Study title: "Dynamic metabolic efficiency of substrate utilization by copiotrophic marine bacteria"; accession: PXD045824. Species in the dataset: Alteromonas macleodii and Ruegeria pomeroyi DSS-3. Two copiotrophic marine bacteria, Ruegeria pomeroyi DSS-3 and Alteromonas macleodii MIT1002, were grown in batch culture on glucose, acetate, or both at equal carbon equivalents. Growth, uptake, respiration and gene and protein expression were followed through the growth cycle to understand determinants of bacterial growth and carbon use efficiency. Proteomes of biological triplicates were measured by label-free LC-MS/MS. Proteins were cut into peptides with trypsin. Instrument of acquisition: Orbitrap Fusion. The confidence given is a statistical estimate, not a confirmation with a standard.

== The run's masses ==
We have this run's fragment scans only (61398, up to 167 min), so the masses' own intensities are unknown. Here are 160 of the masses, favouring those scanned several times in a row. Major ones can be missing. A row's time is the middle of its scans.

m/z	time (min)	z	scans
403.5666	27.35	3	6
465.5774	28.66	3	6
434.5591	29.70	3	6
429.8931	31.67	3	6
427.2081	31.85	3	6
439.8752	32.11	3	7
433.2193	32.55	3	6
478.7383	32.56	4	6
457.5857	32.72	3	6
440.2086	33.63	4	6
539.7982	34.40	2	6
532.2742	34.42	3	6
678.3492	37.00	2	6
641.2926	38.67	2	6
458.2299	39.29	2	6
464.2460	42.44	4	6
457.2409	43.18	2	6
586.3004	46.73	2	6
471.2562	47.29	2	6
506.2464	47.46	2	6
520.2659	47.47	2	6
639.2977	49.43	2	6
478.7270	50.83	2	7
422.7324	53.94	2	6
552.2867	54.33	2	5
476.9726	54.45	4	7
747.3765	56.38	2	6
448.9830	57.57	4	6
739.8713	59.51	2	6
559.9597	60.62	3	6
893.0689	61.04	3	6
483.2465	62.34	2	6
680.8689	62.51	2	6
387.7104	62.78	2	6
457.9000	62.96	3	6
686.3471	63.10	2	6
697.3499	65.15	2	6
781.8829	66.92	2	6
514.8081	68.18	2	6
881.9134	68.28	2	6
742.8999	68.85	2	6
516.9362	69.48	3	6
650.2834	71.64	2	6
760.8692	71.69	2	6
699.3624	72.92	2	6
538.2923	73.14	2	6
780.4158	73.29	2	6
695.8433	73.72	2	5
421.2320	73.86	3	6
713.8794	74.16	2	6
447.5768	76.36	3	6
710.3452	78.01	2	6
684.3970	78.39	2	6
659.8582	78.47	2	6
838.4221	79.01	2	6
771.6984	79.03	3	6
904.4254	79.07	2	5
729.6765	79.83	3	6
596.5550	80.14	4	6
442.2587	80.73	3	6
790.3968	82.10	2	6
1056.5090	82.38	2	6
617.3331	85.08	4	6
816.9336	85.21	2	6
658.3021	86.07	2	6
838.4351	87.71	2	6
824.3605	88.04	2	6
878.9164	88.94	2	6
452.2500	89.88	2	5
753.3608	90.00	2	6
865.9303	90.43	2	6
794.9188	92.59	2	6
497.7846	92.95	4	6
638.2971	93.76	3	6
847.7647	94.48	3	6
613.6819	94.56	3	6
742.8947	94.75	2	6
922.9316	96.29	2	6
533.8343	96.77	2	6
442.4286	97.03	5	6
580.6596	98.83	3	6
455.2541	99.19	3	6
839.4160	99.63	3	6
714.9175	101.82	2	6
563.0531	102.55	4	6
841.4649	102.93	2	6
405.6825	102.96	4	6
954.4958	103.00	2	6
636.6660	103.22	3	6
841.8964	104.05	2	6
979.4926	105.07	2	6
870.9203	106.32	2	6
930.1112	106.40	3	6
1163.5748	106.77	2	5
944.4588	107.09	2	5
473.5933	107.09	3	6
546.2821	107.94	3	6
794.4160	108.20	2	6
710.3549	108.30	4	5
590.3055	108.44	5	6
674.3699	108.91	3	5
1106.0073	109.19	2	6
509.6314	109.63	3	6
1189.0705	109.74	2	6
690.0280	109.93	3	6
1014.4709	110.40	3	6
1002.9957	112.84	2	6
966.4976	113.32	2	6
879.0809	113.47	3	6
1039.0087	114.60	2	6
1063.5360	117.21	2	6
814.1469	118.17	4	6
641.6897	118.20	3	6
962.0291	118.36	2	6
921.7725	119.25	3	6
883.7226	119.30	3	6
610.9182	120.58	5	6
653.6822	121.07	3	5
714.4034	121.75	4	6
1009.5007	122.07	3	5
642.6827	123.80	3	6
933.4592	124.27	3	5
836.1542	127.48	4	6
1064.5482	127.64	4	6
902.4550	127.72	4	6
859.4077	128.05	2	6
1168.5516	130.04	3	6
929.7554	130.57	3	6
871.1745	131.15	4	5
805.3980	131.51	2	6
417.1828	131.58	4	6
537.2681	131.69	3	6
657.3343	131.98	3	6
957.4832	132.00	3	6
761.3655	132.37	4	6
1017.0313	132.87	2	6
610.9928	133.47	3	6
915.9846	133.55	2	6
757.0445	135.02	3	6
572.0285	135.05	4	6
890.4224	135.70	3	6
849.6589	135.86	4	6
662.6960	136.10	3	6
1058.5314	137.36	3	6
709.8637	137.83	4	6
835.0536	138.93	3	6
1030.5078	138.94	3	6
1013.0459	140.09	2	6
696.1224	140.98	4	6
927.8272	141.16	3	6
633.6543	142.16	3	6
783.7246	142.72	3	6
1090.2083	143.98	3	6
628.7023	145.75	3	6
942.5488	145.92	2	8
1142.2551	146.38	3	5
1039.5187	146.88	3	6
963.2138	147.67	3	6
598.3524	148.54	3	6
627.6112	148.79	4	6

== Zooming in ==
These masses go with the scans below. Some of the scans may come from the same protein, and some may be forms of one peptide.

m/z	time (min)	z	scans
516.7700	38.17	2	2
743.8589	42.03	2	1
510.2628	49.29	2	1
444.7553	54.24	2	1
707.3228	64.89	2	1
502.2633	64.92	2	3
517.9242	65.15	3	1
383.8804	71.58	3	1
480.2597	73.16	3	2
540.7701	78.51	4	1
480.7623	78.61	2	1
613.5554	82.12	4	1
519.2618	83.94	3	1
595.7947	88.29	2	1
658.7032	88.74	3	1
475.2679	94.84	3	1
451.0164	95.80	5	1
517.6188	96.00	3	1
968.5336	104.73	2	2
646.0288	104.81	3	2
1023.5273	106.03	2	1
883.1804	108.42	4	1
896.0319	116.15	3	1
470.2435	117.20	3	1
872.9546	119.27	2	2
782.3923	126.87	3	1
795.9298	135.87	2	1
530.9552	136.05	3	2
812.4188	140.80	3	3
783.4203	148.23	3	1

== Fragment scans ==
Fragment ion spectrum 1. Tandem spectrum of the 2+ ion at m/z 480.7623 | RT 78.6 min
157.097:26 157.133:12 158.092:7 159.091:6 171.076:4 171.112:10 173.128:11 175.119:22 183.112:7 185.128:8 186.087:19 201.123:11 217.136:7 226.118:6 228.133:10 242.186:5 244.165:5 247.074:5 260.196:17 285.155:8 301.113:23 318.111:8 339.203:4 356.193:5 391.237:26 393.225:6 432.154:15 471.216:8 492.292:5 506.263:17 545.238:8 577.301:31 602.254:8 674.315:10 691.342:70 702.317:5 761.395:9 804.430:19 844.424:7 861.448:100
Likeliest peptide: VGLNADMLK [0.99]
Peak assignments: 157.097 b2+, 158.092 internal NA-CO, 171.112 internal GL, 186.087 internal NA, 228.133 internal LN, 242.186 a3+, 247.074 internal DM, 260.196 y2+, 285.155 internal GLN, 301.113 internal NAD, 318.111 internal ADM, 356.193 internal GLNA, 391.237 y3+, 432.154 internal NADM, 506.263 y4+, 577.301 y5+, 674.315 y6-NH3+, 691.342 y6+, 804.430 y7+, 844.424 y8-NH3+, 861.448 y8+

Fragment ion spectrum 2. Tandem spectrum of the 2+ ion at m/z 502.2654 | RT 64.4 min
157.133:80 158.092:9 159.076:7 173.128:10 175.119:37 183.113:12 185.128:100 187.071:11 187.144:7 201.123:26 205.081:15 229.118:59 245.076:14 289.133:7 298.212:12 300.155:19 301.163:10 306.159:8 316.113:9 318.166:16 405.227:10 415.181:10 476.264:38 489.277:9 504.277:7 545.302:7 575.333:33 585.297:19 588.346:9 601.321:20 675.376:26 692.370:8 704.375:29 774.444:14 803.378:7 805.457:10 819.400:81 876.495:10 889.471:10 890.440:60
Likeliest peptide: IADEVAVMR [0.99]
Peak assignments: 157.133 a2+, 158.092 y1-NH3+, 159.076 internal AD-CO, 175.119 y1+, 185.128 b2+, 187.071 internal AD, 201.123 internal EV-CO, 229.118 internal EV, 245.076 internal DE, 289.133 y2-NH3+, 300.155 b3+, 306.159 y2+, 316.113 internal ADE, 405.227 y3+, 415.181 internal ADEV, 476.264 y4+, 575.333 y5+, 704.375 y6+, 819.400 y7+, 890.440 y8+

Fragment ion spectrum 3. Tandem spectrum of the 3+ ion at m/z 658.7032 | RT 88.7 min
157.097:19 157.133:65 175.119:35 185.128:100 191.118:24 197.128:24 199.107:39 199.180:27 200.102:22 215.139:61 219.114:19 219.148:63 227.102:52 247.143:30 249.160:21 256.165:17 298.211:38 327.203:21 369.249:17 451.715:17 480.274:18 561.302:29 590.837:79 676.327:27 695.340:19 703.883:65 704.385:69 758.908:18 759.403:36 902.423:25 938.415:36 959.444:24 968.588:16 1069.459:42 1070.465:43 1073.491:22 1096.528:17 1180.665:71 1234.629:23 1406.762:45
Likeliest peptide: ALIAAQPEPDIDRPINLK [0.90]
Peak assignments: 157.133 a2+, 185.128 b2+, 256.165 internal IAA, 298.211 b3+, 369.249 b4+, 590.837 y10++, 703.883 y12++, 704.385 y12++ isotope, 758.908 y13-H2O++, 759.403 y13-NH3++, 968.588 y8+, 1180.665 y10+, 1234.629 b12+, 1406.762 y12+

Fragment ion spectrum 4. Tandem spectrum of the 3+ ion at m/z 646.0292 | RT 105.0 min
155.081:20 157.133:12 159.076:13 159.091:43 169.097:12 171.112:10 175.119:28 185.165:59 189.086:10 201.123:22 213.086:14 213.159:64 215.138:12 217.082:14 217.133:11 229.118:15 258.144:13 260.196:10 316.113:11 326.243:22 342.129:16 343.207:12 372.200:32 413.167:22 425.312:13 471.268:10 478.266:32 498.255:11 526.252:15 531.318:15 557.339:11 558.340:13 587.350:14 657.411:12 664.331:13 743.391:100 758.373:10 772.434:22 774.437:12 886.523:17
Likeliest peptide: VLIVVEDTGPGIPDEALAK [0.90]
Peak assignments: 185.165 a2+, 201.123 y2-NH3+, 213.159 b2+, 316.113 internal DEA, 326.243 b3+, 342.129 internal PDE, 372.200 y7++, 413.167 internal PDEA, 425.312 b4+, 526.252 internal PDEAL, 531.318 y5+, 743.391 y7+

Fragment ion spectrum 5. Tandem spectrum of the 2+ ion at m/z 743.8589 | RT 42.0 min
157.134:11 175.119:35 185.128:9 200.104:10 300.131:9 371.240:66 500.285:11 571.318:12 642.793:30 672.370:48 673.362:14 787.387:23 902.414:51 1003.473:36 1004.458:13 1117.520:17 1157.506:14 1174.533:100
Likeliest peptide: IAQGNTDDTAEPVR [0.99]
Peak assignments: 157.134 a2+, 175.119 y1+, 185.128 b2+, 200.104 internal AQ, 300.131 internal QGN, 371.240 y3+, 500.285 y4+, 571.318 y5+, 642.793 y12-H2O++, 672.370 y6+, 787.387 y7+, 902.414 y8+, 1003.473 y9+, 1117.520 y10+, 1157.506 y11-NH3+, 1174.533 y11+

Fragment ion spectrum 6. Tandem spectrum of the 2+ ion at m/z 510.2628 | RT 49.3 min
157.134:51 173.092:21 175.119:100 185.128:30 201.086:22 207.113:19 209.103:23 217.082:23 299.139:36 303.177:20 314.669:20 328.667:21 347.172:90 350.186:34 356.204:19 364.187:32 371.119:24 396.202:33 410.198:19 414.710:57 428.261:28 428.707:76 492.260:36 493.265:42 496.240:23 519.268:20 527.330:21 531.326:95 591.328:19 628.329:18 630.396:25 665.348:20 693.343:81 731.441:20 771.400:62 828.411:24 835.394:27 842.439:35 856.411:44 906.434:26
Relative to scan 2, this peptide measures about 15.99 Da heavier. Shared peaks include that scan's b2+ and y1+. Shifted by that mass: scan 2's y4+ to 492.260, y5+ to 591.328, y7+ to 835.394, y8+ to 906.434.
Likeliest peptide: IADEVAVM[+15.9949]R [0.99]
Peak assignments: 157.134 a2+, 175.119 y1+, 185.128 b2+, 428.261 y4-CH4SO+, 492.260 y4+, 527.330 y5-CH4SO+, 591.328 y5+, 771.400 y7-CH4SO+, 835.394 y7+, 842.439 y8-CH4SO+, 906.434 y8+

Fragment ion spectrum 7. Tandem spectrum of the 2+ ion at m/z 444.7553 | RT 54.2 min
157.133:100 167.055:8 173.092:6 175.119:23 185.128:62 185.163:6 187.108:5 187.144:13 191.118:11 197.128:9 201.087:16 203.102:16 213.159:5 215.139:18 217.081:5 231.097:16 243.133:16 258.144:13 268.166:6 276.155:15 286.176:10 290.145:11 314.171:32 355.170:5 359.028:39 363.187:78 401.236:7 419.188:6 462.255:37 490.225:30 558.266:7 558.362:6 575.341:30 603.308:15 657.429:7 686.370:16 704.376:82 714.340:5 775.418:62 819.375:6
Likeliest peptide: LAELVSEK [0.99]
Peak assignments: 157.133 a2+, 173.092 internal AE-CO, 185.128 b2+, 185.163 internal LV-CO, 187.108 internal VS, 201.087 internal AE, 213.159 internal LV, 215.139 internal EL-CO, 217.081 internal SE, 243.133 internal EL, 258.144 y2-H2O+, 276.155 y2+, 286.176 a3+, 314.171 b3+, 363.187 y3+, 462.255 y4+, 575.341 y5+, 686.370 y6-H2O+, 704.376 y6+, 775.418 y7+

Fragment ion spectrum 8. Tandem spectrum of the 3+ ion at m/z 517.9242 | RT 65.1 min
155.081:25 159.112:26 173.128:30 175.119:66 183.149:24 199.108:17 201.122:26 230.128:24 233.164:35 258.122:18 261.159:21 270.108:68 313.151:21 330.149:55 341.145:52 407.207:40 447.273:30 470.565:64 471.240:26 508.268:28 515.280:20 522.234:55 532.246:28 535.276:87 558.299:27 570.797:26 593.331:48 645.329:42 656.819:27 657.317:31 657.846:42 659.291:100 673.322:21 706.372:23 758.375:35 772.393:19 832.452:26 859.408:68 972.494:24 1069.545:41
Likeliest peptide: AAPGDAPLTVHDMTR [0.99]
Peak assignments: 155.081 internal PG, 173.128 internal TV-CO, 175.119 y1+, 201.122 internal TV, 270.108 internal PGD, 330.149 y5++, 341.145 internal APGD, 407.207 y3+, 470.565 y13+++, 522.234 y4+, 535.276 y9++, 570.797 y10++, 656.819 y12++, 657.317 y12++ isotope, 659.291 y5+, 859.408 y7+, 972.494 y8+, 1069.545 y9+

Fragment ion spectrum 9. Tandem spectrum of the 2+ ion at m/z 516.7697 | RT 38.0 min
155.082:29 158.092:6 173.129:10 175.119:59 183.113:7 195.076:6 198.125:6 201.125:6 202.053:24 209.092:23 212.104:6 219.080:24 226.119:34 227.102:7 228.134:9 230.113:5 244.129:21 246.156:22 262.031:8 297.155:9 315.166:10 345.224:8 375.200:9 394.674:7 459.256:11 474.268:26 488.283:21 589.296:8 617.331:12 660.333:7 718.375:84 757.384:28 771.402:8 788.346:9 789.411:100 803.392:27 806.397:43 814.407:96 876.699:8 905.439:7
Likeliest peptide: DKATEALER [0.99]
Peak assignments: 158.092 y1-NH3+, 175.119 y1+, 226.119 b2-H2O+, 227.102 b2-NH3+, 244.129 b2+, 297.155 b3-H2O+, 315.166 b3+, 459.256 y8++, 488.283 y4+, 617.331 y5+, 718.375 y6+, 771.402 y7-H2O+, 789.411 y7+

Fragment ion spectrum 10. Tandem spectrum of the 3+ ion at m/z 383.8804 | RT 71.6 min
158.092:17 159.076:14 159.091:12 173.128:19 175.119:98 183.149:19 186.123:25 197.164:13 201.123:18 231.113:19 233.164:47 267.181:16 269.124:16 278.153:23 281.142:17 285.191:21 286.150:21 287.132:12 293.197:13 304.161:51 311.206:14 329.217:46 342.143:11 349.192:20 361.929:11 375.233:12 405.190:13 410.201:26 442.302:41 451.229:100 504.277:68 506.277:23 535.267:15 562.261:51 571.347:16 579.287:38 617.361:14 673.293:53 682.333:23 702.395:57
Likeliest peptide: KTVLEQFER [0.99]
Peak assignments: 158.092 y1-NH3+, 173.128 internal TV-CO, 175.119 y1+, 201.123 internal TV, 281.142 y4-H2O++, 286.150 y2-H2O+, 287.132 y2-NH3+, 304.161 y2+, 311.206 b3-H2O+, 329.217 b3+, 442.302 b4+, 451.229 y3+, 562.261 y4-NH3+, 571.347 b5+, 579.287 y4+

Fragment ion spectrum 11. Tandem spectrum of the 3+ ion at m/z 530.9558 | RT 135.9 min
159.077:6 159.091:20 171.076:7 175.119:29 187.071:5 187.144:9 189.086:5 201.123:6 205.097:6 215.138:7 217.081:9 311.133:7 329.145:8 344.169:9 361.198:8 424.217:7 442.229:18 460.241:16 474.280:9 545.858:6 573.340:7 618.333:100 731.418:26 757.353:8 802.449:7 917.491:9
Likeliest peptide: TGSTIITDALSGLWR [0.99]
Peak assignments: 159.077 b2+, 159.091 imm(W), 171.076 internal ST-H2O, 175.119 y1+, 187.071 internal DA, 187.144 internal TI-CO, 189.086 internal ST, 201.123 internal LS, 215.138 internal TI, 217.081 internal TD, 329.145 b4-H2O+, 344.169 y2-NH3+, 361.198 y2+, 442.229 b5-H2O+, 460.241 b5+, 474.280 y3+, 618.333 y5+, 731.418 y6+, 802.449 y7+, 917.491 y8+

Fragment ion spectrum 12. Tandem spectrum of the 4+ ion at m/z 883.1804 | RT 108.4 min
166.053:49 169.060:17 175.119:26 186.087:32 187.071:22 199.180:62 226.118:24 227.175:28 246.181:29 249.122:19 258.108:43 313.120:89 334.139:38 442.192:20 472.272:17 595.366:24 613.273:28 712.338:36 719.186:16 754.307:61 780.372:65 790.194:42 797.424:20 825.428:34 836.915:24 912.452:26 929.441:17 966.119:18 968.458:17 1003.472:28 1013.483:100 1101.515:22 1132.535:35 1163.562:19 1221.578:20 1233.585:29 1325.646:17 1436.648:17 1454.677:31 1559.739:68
Likeliest peptide: unassigned
Some peaks fit a peptide that may have been co-isolated: GQTGLSVAFDLPTQTGYDSDHVLAR, charge 3, m/z 883.43; its peaks: 175.119 y1+, 186.087 b2+, 595.366 y5+, 797.424 y7+, 912.452 y8+, 1132.535 y10+, 1233.585 y11+, 1559.739 y14+

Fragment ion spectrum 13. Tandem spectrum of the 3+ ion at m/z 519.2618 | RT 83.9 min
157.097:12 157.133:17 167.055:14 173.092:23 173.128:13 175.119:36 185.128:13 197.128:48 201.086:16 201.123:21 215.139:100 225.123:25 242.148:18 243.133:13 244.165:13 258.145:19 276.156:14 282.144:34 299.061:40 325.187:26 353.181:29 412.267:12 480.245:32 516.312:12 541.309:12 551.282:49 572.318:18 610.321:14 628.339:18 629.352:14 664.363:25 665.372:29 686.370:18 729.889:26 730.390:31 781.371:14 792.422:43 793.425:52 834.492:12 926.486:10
Likeliest peptide: not identified

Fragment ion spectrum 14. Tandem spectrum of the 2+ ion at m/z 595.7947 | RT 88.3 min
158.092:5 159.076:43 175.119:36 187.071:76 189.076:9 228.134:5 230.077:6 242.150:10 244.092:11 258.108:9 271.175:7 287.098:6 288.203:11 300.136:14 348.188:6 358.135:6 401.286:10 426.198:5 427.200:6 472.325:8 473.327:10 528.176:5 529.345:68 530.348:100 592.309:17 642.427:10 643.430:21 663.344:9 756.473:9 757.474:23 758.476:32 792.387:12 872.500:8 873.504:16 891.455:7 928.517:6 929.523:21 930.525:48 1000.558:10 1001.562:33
Likeliest peptide: unassigned

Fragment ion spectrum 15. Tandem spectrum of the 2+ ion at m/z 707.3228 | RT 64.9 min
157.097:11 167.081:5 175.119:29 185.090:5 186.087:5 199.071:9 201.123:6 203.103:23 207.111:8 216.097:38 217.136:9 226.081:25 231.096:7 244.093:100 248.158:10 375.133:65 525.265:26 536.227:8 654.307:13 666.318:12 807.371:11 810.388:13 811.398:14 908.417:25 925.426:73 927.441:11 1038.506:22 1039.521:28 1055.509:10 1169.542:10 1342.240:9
Likeliest peptide: no reliable match

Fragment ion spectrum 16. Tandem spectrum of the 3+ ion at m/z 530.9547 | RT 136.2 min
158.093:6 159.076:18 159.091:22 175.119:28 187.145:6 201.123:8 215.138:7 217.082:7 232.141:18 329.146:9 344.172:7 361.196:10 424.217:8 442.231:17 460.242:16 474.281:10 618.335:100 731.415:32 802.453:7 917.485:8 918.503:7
Same precursor as scan 11 and at about the same time. Recurring here: that scan's b5+, y1+, y2+, y3+, y5+, y6+, y7+ and y8+.
Likeliest peptide: TGSTIITDALSGLWR [0.99]
Peak assignments: 158.093 y1-NH3+, 159.076 b2+, 159.091 imm(W), 175.119 y1+, 187.145 internal TI-CO, 201.123 internal LS, 215.138 internal TI, 217.082 internal TD, 329.146 b4-H2O+, 344.172 y2-NH3+, 361.196 y2+, 442.231 b5-H2O+, 460.242 b5+, 474.281 y3+, 618.335 y5+, 731.415 y6+, 802.453 y7+, 917.485 y8+

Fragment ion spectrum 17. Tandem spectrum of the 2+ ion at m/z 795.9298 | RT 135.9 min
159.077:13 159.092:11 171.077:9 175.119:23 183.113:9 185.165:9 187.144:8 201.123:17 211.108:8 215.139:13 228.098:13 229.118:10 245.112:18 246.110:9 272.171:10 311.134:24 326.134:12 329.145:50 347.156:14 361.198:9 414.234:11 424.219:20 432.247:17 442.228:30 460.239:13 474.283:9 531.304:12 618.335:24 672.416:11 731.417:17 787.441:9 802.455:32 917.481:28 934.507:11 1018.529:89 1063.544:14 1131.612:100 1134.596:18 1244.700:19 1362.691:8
Same neutral mass as scan 11, in a different charge state and at about the same time. The peaks in common include that scan's b5+, y1+, y2+, y3+, y5+, y6+, y7+ and y8+.
Likeliest peptide: TGSTIITDALSGLWR [0.99]
Peak assignments: 159.077 b2+, 159.092 imm(W), 175.119 y1+, 183.113 internal LS-H2O, 187.144 internal TI-CO, 201.123 internal LS, 215.139 internal TI, 228.098 b3-H2O+, 246.110 b3+, 329.145 b4-H2O+, 347.156 b4+, 361.198 y2+, 432.247 a5+, 442.228 b5-H2O+, 460.239 b5+, 474.283 y3+, 531.304 y4+, 618.335 y5+, 731.417 y6+, 802.455 y7+, 917.481 y8+, 1018.529 y9+, 1131.612 y10+, 1244.700 y11+

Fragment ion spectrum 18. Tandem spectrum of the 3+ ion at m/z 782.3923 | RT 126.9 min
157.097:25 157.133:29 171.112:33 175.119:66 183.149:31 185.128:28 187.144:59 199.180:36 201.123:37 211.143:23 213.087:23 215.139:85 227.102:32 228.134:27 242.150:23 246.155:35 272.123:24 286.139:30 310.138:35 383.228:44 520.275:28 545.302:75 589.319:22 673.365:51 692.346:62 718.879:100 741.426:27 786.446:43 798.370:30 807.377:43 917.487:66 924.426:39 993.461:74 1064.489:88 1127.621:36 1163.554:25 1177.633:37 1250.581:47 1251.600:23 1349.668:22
Likeliest peptide: GIDYITDMPPDPIMIQGLEAR [0.90]
Peak assignments: 171.112 b2+, 175.119 y1+, 246.155 y2+, 286.139 b3+, 310.138 internal PPD, 520.275 internal PPDPI, 545.302 y5+, 673.365 y6+, 718.879 y13++, 786.446 y7+, 917.487 y8+, 1127.621 y10+

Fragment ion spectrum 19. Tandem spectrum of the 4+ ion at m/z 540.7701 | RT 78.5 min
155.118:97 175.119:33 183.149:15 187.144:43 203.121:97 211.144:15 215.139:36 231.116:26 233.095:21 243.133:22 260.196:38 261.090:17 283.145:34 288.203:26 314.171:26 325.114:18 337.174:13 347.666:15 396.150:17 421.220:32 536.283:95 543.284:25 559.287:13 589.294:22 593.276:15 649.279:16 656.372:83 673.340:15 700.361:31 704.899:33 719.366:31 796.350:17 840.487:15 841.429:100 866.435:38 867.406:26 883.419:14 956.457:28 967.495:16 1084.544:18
Likeliest peptide: VMESGSAVAMLKDPAHPYTR [0.90]
Peak assignments: 175.119 y1+, 203.121 a2+, 231.116 b2+, 337.174 y5++, 421.220 y7++, 536.283 y4+, 673.340 y5+, 700.361 y12++, 841.429 y7+, 956.457 y8+, 1084.544 y9+

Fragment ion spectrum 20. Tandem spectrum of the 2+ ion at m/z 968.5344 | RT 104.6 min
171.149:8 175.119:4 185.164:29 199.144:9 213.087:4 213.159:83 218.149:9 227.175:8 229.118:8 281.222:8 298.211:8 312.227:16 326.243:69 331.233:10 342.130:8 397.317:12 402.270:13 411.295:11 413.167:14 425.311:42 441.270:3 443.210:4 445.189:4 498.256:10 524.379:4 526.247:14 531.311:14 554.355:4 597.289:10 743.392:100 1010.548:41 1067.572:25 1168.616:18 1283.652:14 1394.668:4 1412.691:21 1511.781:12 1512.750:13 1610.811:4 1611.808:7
Same neutral mass as scan 4, at another charge and at about the same time. Shared peaks include that scan's b2+, b3+, b4+, y5+ and y7+.
Likeliest peptide: VLIVVEDTGPGIPDEALAK [0.99]
Peak assignments: 171.149 internal VV-CO, 185.164 a2+, 199.144 internal VV, 213.087 internal PD, 213.159 b2+, 218.149 y2+, 227.175 internal LI, 229.118 internal VE, 312.227 internal IVV, 326.243 b3+, 331.233 y3+, 342.130 internal PDE, 397.317 a4+, 402.270 y4+, 413.167 internal PDEA, 425.311 b4+, 441.270 internal IVVE, 443.210 internal VVED, 445.189 internal VEDT, 524.379 b5+, 526.247 internal PDEAL, 531.311 y5+, 597.289 internal PDEALA, 743.392 y7+, 1010.548 y10+, 1067.572 y11+, 1168.616 y12+, 1283.652 y13+, 1394.668 y14-H2O+, 1412.691 y14+, 1610.811 y16+, 1611.808 y16+ isotope

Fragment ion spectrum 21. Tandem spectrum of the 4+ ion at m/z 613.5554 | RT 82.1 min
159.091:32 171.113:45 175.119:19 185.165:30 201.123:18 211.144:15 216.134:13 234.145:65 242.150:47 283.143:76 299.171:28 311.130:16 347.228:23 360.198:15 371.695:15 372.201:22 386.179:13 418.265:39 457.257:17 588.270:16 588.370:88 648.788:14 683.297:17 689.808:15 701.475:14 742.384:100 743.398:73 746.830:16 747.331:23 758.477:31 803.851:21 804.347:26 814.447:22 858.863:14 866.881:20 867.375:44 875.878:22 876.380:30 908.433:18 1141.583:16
Likeliest peptide: FYSQRPEEHFGNNSGLGLAISK [0.90]
Peak assignments: 201.123 y4-NH3++, 216.134 y2-H2O+, 234.145 y2+, 283.143 a2+, 347.228 y3+, 372.201 internal SQR, 418.265 y4+, 588.370 y6+, 689.808 b11++, 746.830 b12++, 747.331 b12++ isotope, 758.477 y8+, 803.851 b13++, 804.347 b13++ isotope, 866.881 b15-H2O++, 867.375 b15-NH3++, 875.878 b15++, 876.380 b15++ isotope, 908.433 b7+
Probable second peptide in the scan: AVAGWPLGDGQR, charge 2, m/z 613.82; its peaks: 171.113 b2+, 175.119 y1+, 242.150 b3+, 299.171 b4+, 360.198 y3+, 742.384 y7+

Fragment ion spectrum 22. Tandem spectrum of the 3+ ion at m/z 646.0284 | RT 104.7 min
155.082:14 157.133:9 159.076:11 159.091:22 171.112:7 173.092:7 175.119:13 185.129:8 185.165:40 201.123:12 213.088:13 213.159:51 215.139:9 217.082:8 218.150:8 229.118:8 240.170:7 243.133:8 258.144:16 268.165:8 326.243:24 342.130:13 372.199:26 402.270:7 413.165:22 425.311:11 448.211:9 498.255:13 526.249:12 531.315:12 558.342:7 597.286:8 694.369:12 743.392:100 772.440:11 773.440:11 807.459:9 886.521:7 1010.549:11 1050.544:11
Same precursor as scan 4 and at about the same time. The peaks in common include that scan's b2+, b3+, b4+, y5+, y7+ and y7++.
Likeliest peptide: VLIVVEDTGPGIPDEALAK [0.90]
Peak assignments: 155.082 internal GP, 157.133 internal AL-CO, 159.076 internal TG, 171.112 internal GI, 185.129 internal AL, 185.165 a2+, 201.123 y2-NH3+, 213.088 internal PD, 213.159 b2+, 217.082 internal DT, 218.150 y2+, 229.118 internal VE, 268.165 internal PGI, 326.243 b3+, 342.130 internal PDE, 372.199 y7++, 402.270 y4+, 413.165 internal PDEA, 425.311 b4+, 526.249 internal PDEAL, 531.315 y5+, 597.286 internal PDEALA, 743.392 y7+, 1010.549 y10+, 1050.544 y11-NH3+

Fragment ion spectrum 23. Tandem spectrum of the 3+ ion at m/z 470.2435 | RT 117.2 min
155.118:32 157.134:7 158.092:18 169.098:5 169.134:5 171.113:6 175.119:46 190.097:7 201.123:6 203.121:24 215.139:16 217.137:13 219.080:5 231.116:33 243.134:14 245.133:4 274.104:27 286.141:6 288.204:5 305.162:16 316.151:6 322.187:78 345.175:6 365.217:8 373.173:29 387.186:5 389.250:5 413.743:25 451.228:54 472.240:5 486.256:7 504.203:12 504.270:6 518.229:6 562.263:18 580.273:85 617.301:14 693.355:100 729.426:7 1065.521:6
Likeliest peptide: VMISDAVLEEFR [0.99]
Peak assignments: 158.092 y1-NH3+, 171.113 internal AV, 175.119 y1+, 201.123 internal IS, 203.121 a2+, 215.139 internal LE-CO, 217.137 internal MI-CO, 231.116 b2+, 243.134 internal LE, 245.133 internal MI, 274.104 internal SDA, 286.141 internal DAV, 305.162 y2-NH3+, 316.151 internal ISD, 322.187 y2+, 373.173 internal SDAV, 387.186 internal ISDA, 451.228 y3+, 562.263 y4-H2O+, 580.273 y4+, 617.301 b6+, 693.355 y5+, 1065.521 y9+

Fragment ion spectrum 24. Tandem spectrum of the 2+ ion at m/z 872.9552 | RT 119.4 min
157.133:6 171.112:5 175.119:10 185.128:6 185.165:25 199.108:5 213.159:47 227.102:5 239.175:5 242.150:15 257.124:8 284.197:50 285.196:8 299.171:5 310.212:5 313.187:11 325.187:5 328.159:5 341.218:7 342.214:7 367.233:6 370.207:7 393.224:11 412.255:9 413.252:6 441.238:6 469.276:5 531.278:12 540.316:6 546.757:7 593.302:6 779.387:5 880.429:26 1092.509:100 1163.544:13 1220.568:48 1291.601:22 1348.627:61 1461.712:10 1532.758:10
Likeliest peptide: LVALGAGAPDTWAEAFR [0.99]
Peak assignments: 157.133 internal AL-CO, 171.112 internal VA, 175.119 y1+, 185.128 internal AL, 185.165 a2+, 213.159 b2+, 242.150 internal ALG, 257.124 internal GAGA, 284.197 b3+, 299.171 internal LGAG, 313.187 internal ALGA, 341.218 internal VALG, 393.224 y3+, 546.757 y9++, 593.302 y5+, 779.387 y6+, 880.429 y7+, 1092.509 y9+, 1163.544 y10+, 1220.568 y11+, 1291.601 y12+, 1348.627 y13+, 1461.712 y14+, 1532.758 y15+

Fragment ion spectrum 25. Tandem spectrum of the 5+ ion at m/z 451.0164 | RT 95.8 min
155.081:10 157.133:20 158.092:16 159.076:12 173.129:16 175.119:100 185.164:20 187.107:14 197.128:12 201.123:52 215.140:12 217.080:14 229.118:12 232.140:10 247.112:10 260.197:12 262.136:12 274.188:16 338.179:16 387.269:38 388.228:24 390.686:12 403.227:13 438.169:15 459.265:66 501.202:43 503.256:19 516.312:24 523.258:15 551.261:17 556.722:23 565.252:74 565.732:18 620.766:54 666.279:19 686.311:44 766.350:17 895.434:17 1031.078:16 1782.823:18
Likeliest peptide: no peptide assigned

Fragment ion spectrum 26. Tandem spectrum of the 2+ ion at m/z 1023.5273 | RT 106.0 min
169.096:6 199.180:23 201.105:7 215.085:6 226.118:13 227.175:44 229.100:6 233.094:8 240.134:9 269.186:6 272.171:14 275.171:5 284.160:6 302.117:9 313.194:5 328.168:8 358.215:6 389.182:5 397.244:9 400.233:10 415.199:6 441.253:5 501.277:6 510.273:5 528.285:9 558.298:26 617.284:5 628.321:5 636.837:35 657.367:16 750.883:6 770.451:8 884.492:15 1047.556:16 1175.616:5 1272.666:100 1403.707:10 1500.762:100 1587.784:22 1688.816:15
Likeliest peptide: LLMTSPMPQYNLVGTGAPR [0.99]
Peak assignments: 169.096 internal AP, 199.180 a2+, 201.105 internal PM-CO, 215.085 internal MT-H2O, 226.118 internal PQ, 227.175 b2+, 229.100 internal PM, 233.094 internal MT, 272.171 y2+, 358.215 b3+, 389.182 internal PQY, 400.233 y4+, 441.253 b4-H2O+, 501.277 y5+, 528.285 b5-H2O+, 558.298 y6+, 628.321 y12-NH3++, 636.837 y12++, 657.367 y7+, 750.883 y14++, 770.451 y8+, 884.492 y9+, 1047.556 y10+, 1175.616 y11+, 1272.666 y12+, 1403.707 y13+, 1500.762 y14+, 1587.784 y15+

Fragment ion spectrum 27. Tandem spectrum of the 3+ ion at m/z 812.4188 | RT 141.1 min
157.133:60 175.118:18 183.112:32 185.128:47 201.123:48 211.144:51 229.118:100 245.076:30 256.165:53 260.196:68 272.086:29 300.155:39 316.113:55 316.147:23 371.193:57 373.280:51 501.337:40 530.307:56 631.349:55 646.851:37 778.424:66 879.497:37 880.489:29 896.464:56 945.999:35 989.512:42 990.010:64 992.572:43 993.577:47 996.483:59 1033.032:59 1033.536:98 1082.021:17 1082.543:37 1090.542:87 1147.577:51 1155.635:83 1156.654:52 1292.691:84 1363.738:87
Likeliest peptide: AALDSSVDEAIAHYLTNYGALLK [0.99]
Peak assignments: 157.133 internal AL-CO, 185.128 internal AL, 201.123 internal LD-CO, 229.118 internal LD, 245.076 internal DE, 256.165 b3+, 260.196 y2+, 300.155 internal ALD, 316.113 internal DEA, 316.147 internal LDS, 371.193 b4+, 373.280 y3+, 501.337 y5+, 646.851 y11++, 879.497 y8+, 896.464 y16++, 945.999 y17++, 989.512 y18++, 990.010 y18++ isotope, 992.572 y9+, 993.577 y9+ isotope, 1033.032 y19++, 1033.536 y19++ isotope, 1082.021 y20-NH3++, 1090.542 y20++, 1155.635 y10+, 1292.691 y11+, 1363.738 y12+

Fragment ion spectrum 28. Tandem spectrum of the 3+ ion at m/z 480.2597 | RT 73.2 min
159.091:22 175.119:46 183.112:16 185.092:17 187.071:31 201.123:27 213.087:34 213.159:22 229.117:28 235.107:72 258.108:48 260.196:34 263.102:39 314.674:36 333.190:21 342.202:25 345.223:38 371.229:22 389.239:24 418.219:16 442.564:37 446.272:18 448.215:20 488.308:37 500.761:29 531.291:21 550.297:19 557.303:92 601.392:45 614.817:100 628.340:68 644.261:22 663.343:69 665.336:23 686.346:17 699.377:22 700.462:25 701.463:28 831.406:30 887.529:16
Likeliest peptide: IPDLSARPDEIGR [0.99]
Peak assignments: 175.119 y1+, 345.223 y3+, 442.564 y12+++, 500.761 y9++, 557.303 y10++, 614.817 y11++, 663.343 y12++, 686.346 y6+
Probable second peptide in the scan: AGEVLVEIK, charge 2, m/z 479.28; its peaks: 258.108 b3+, 260.196 y2+, 389.239 y3+, 488.308 y4+, 601.392 y5+, 700.462 y6+

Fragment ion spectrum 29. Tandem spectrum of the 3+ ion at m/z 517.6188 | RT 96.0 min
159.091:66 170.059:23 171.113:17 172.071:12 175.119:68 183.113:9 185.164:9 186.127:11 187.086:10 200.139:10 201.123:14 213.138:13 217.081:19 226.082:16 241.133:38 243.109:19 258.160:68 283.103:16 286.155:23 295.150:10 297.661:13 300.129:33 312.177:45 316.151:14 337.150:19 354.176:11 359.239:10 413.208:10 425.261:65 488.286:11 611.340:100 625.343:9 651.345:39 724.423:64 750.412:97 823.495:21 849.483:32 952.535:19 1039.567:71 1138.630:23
Likeliest peptide: IGNQVSEVLWLHR [0.99]
Peak assignments: 159.091 imm(W), 171.113 b2+, 172.071 internal GN, 175.119 y1+, 217.081 internal SE, 243.109 internal NQ, 295.150 y2-NH3+, 297.661 y4-NH3++, 300.129 internal GNQ, 312.177 y2+, 316.151 internal VSE, 425.261 y3+, 611.340 y4+, 625.343 y10-NH3++, 724.423 y5+, 823.495 y6+, 952.535 y7+, 1039.567 y8+, 1138.630 y9+

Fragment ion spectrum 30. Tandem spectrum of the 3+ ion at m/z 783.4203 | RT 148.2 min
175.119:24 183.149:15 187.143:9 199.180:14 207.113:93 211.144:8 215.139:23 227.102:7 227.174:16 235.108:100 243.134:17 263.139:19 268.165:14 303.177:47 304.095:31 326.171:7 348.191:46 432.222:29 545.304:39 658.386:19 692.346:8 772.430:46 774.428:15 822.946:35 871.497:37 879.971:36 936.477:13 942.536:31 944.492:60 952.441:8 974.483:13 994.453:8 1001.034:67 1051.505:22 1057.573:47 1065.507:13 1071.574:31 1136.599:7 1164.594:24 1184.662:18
Likeliest peptide: no confident match

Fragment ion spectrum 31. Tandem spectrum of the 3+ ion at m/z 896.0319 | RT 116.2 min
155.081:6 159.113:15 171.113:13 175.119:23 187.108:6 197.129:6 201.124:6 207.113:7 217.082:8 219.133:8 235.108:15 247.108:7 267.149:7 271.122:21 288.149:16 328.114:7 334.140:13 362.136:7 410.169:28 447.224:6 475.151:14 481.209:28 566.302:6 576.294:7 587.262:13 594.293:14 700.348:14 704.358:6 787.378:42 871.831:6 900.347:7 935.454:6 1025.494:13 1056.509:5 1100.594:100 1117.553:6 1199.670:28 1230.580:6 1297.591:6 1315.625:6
Likeliest peptide: MRPSDLSPMDDYM[+15.9949]DEAAYTDFIS [0.50] or MRPSDLSPM[+15.9949]DDYMDEAAYTDFIS [0.40]
Peak assignments, taking the likeliest candidate: 201.124 y2-H2O+, 219.133 y2+, 271.122 b2-NH3+, 288.149 b2+, 587.262 b5+, 700.348 b6+, 787.378 b7+, 900.347 b15++

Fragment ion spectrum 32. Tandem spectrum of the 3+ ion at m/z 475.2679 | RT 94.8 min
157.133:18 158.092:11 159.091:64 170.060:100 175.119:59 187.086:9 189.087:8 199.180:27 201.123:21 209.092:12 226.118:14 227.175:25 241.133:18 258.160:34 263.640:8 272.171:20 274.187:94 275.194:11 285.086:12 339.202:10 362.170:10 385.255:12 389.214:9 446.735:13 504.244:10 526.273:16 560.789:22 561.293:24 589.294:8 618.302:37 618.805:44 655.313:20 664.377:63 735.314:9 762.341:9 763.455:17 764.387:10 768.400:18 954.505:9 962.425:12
Likeliest peptide: DKLLSVIEHDVR [0.99]
Peak assignments: 158.092 y1-NH3+, 175.119 y1+, 226.118 b2-H2O+, 263.640 y4++, 274.187 y2+, 339.202 b3-H2O+, 389.214 y3+, 526.273 y4+, 655.313 y5+, 768.400 y6+, 954.505 y8+

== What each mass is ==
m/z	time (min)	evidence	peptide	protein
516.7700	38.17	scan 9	DKATEALER	ABC transporter (V5UZC4)
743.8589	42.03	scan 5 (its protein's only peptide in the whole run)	IAQGNTDDTAEPVR	Oligopeptide/dipeptide ABC transporter, periplasmic substrate-binding protein (Q5LSW7) (rests on one peptide)
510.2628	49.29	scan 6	IADEVAVM[+15.9949]R	ABC transporter (V5UZC4)
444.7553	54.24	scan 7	LAELVSEK	TRAP dicarboxylate transporter, DctP subunit, putative (Q5LSF4)
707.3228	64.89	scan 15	unknown	-
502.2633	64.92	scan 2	IADEVAVMR	ABC transporter (V5UZC4)
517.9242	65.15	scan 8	AAPGDAPLTVHDMTR	ABC transporter (V5UZC4)
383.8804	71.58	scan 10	KTVLEQFER	ABC transporter (V5UZC4)
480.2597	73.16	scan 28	IPDLSARPDEIGR	chvG
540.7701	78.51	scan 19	VMESGSAVAMLKDPAHPYTR	ABC transporter (V5UZC4)
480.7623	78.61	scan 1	VGLNADMLK	ABC transporter (V5UZC4)
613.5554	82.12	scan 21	FYSQRPEEHFGNNSGLGLAISK	chvG
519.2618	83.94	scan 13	unknown	-
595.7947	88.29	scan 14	unknown	-
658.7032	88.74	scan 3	ALIAAQPEPDIDRPINLK	ABC transporter (V5UZC4)
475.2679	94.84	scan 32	DKLLSVIEHDVR	chvG
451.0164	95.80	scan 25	unknown	-
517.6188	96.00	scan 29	IGNQVSEVLWLHR	ABC transporter (V5UZC4)
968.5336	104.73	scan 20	VLIVVEDTGPGIPDEALAK	chvG
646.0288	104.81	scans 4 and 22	VLIVVEDTGPGIPDEALAK	chvG
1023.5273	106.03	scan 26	LLMTSPMPQYNLVGTGAPR	TRAP dicarboxylate transporter, DctP subunit, putative (Q5LSF4)
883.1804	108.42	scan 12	unknown	-
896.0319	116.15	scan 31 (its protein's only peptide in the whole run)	MRPSDLSPMDDYM[+15.9949]DEAAYTDFIS (site uncertain)	gcvH-1 (rests on one peptide)
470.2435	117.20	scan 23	VMISDAVLEEFR	TRAP dicarboxylate transporter, DctP subunit, putative (Q5LSF4)
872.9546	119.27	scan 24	LVALGAGAPDTWAEAFR	ABC transporter (V5UZC4)
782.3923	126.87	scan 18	GIDYITDMPPDPIMIQGLEAR	chvG
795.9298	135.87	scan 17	TGSTIITDALSGLWR	chvG
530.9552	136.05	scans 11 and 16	TGSTIITDALSGLWR	chvG
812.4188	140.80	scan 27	AALDSSVDEAIAHYLTNYGALLK	TRAP dicarboxylate transporter, DctP subunit, putative (Q5LSF4)
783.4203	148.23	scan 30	unknown	-

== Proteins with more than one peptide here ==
- Scans 1, 2, 3, 6, 8, 9, 10, 19, 24 and 29: 9 peptides of ABC transporter (SPO0561, V5UZC4). These scans cover residues 110-122, 131-139, 234-253, 351-365, 413-430, 502-510 and 534-568 of its 590 residues.
- Scans 4, 11, 16, 17, 18, 20, 21, 22, 28 and 32: 6 peptides of histidine kinase (chvG, Q5LVJ0). These scans cover residues 162-176, 310-322, 376-387, 435-455, 488-506 and 511-532 of its 569 residues.
- Scans 7, 23, 26 and 27: 4 peptides of TRAP dicarboxylate transporter, DctP subunit, putative (SPO1814, Q5LSF4). These scans cover residues 45-52, 138-156, 252-274 and 288-299 of its 338 residues.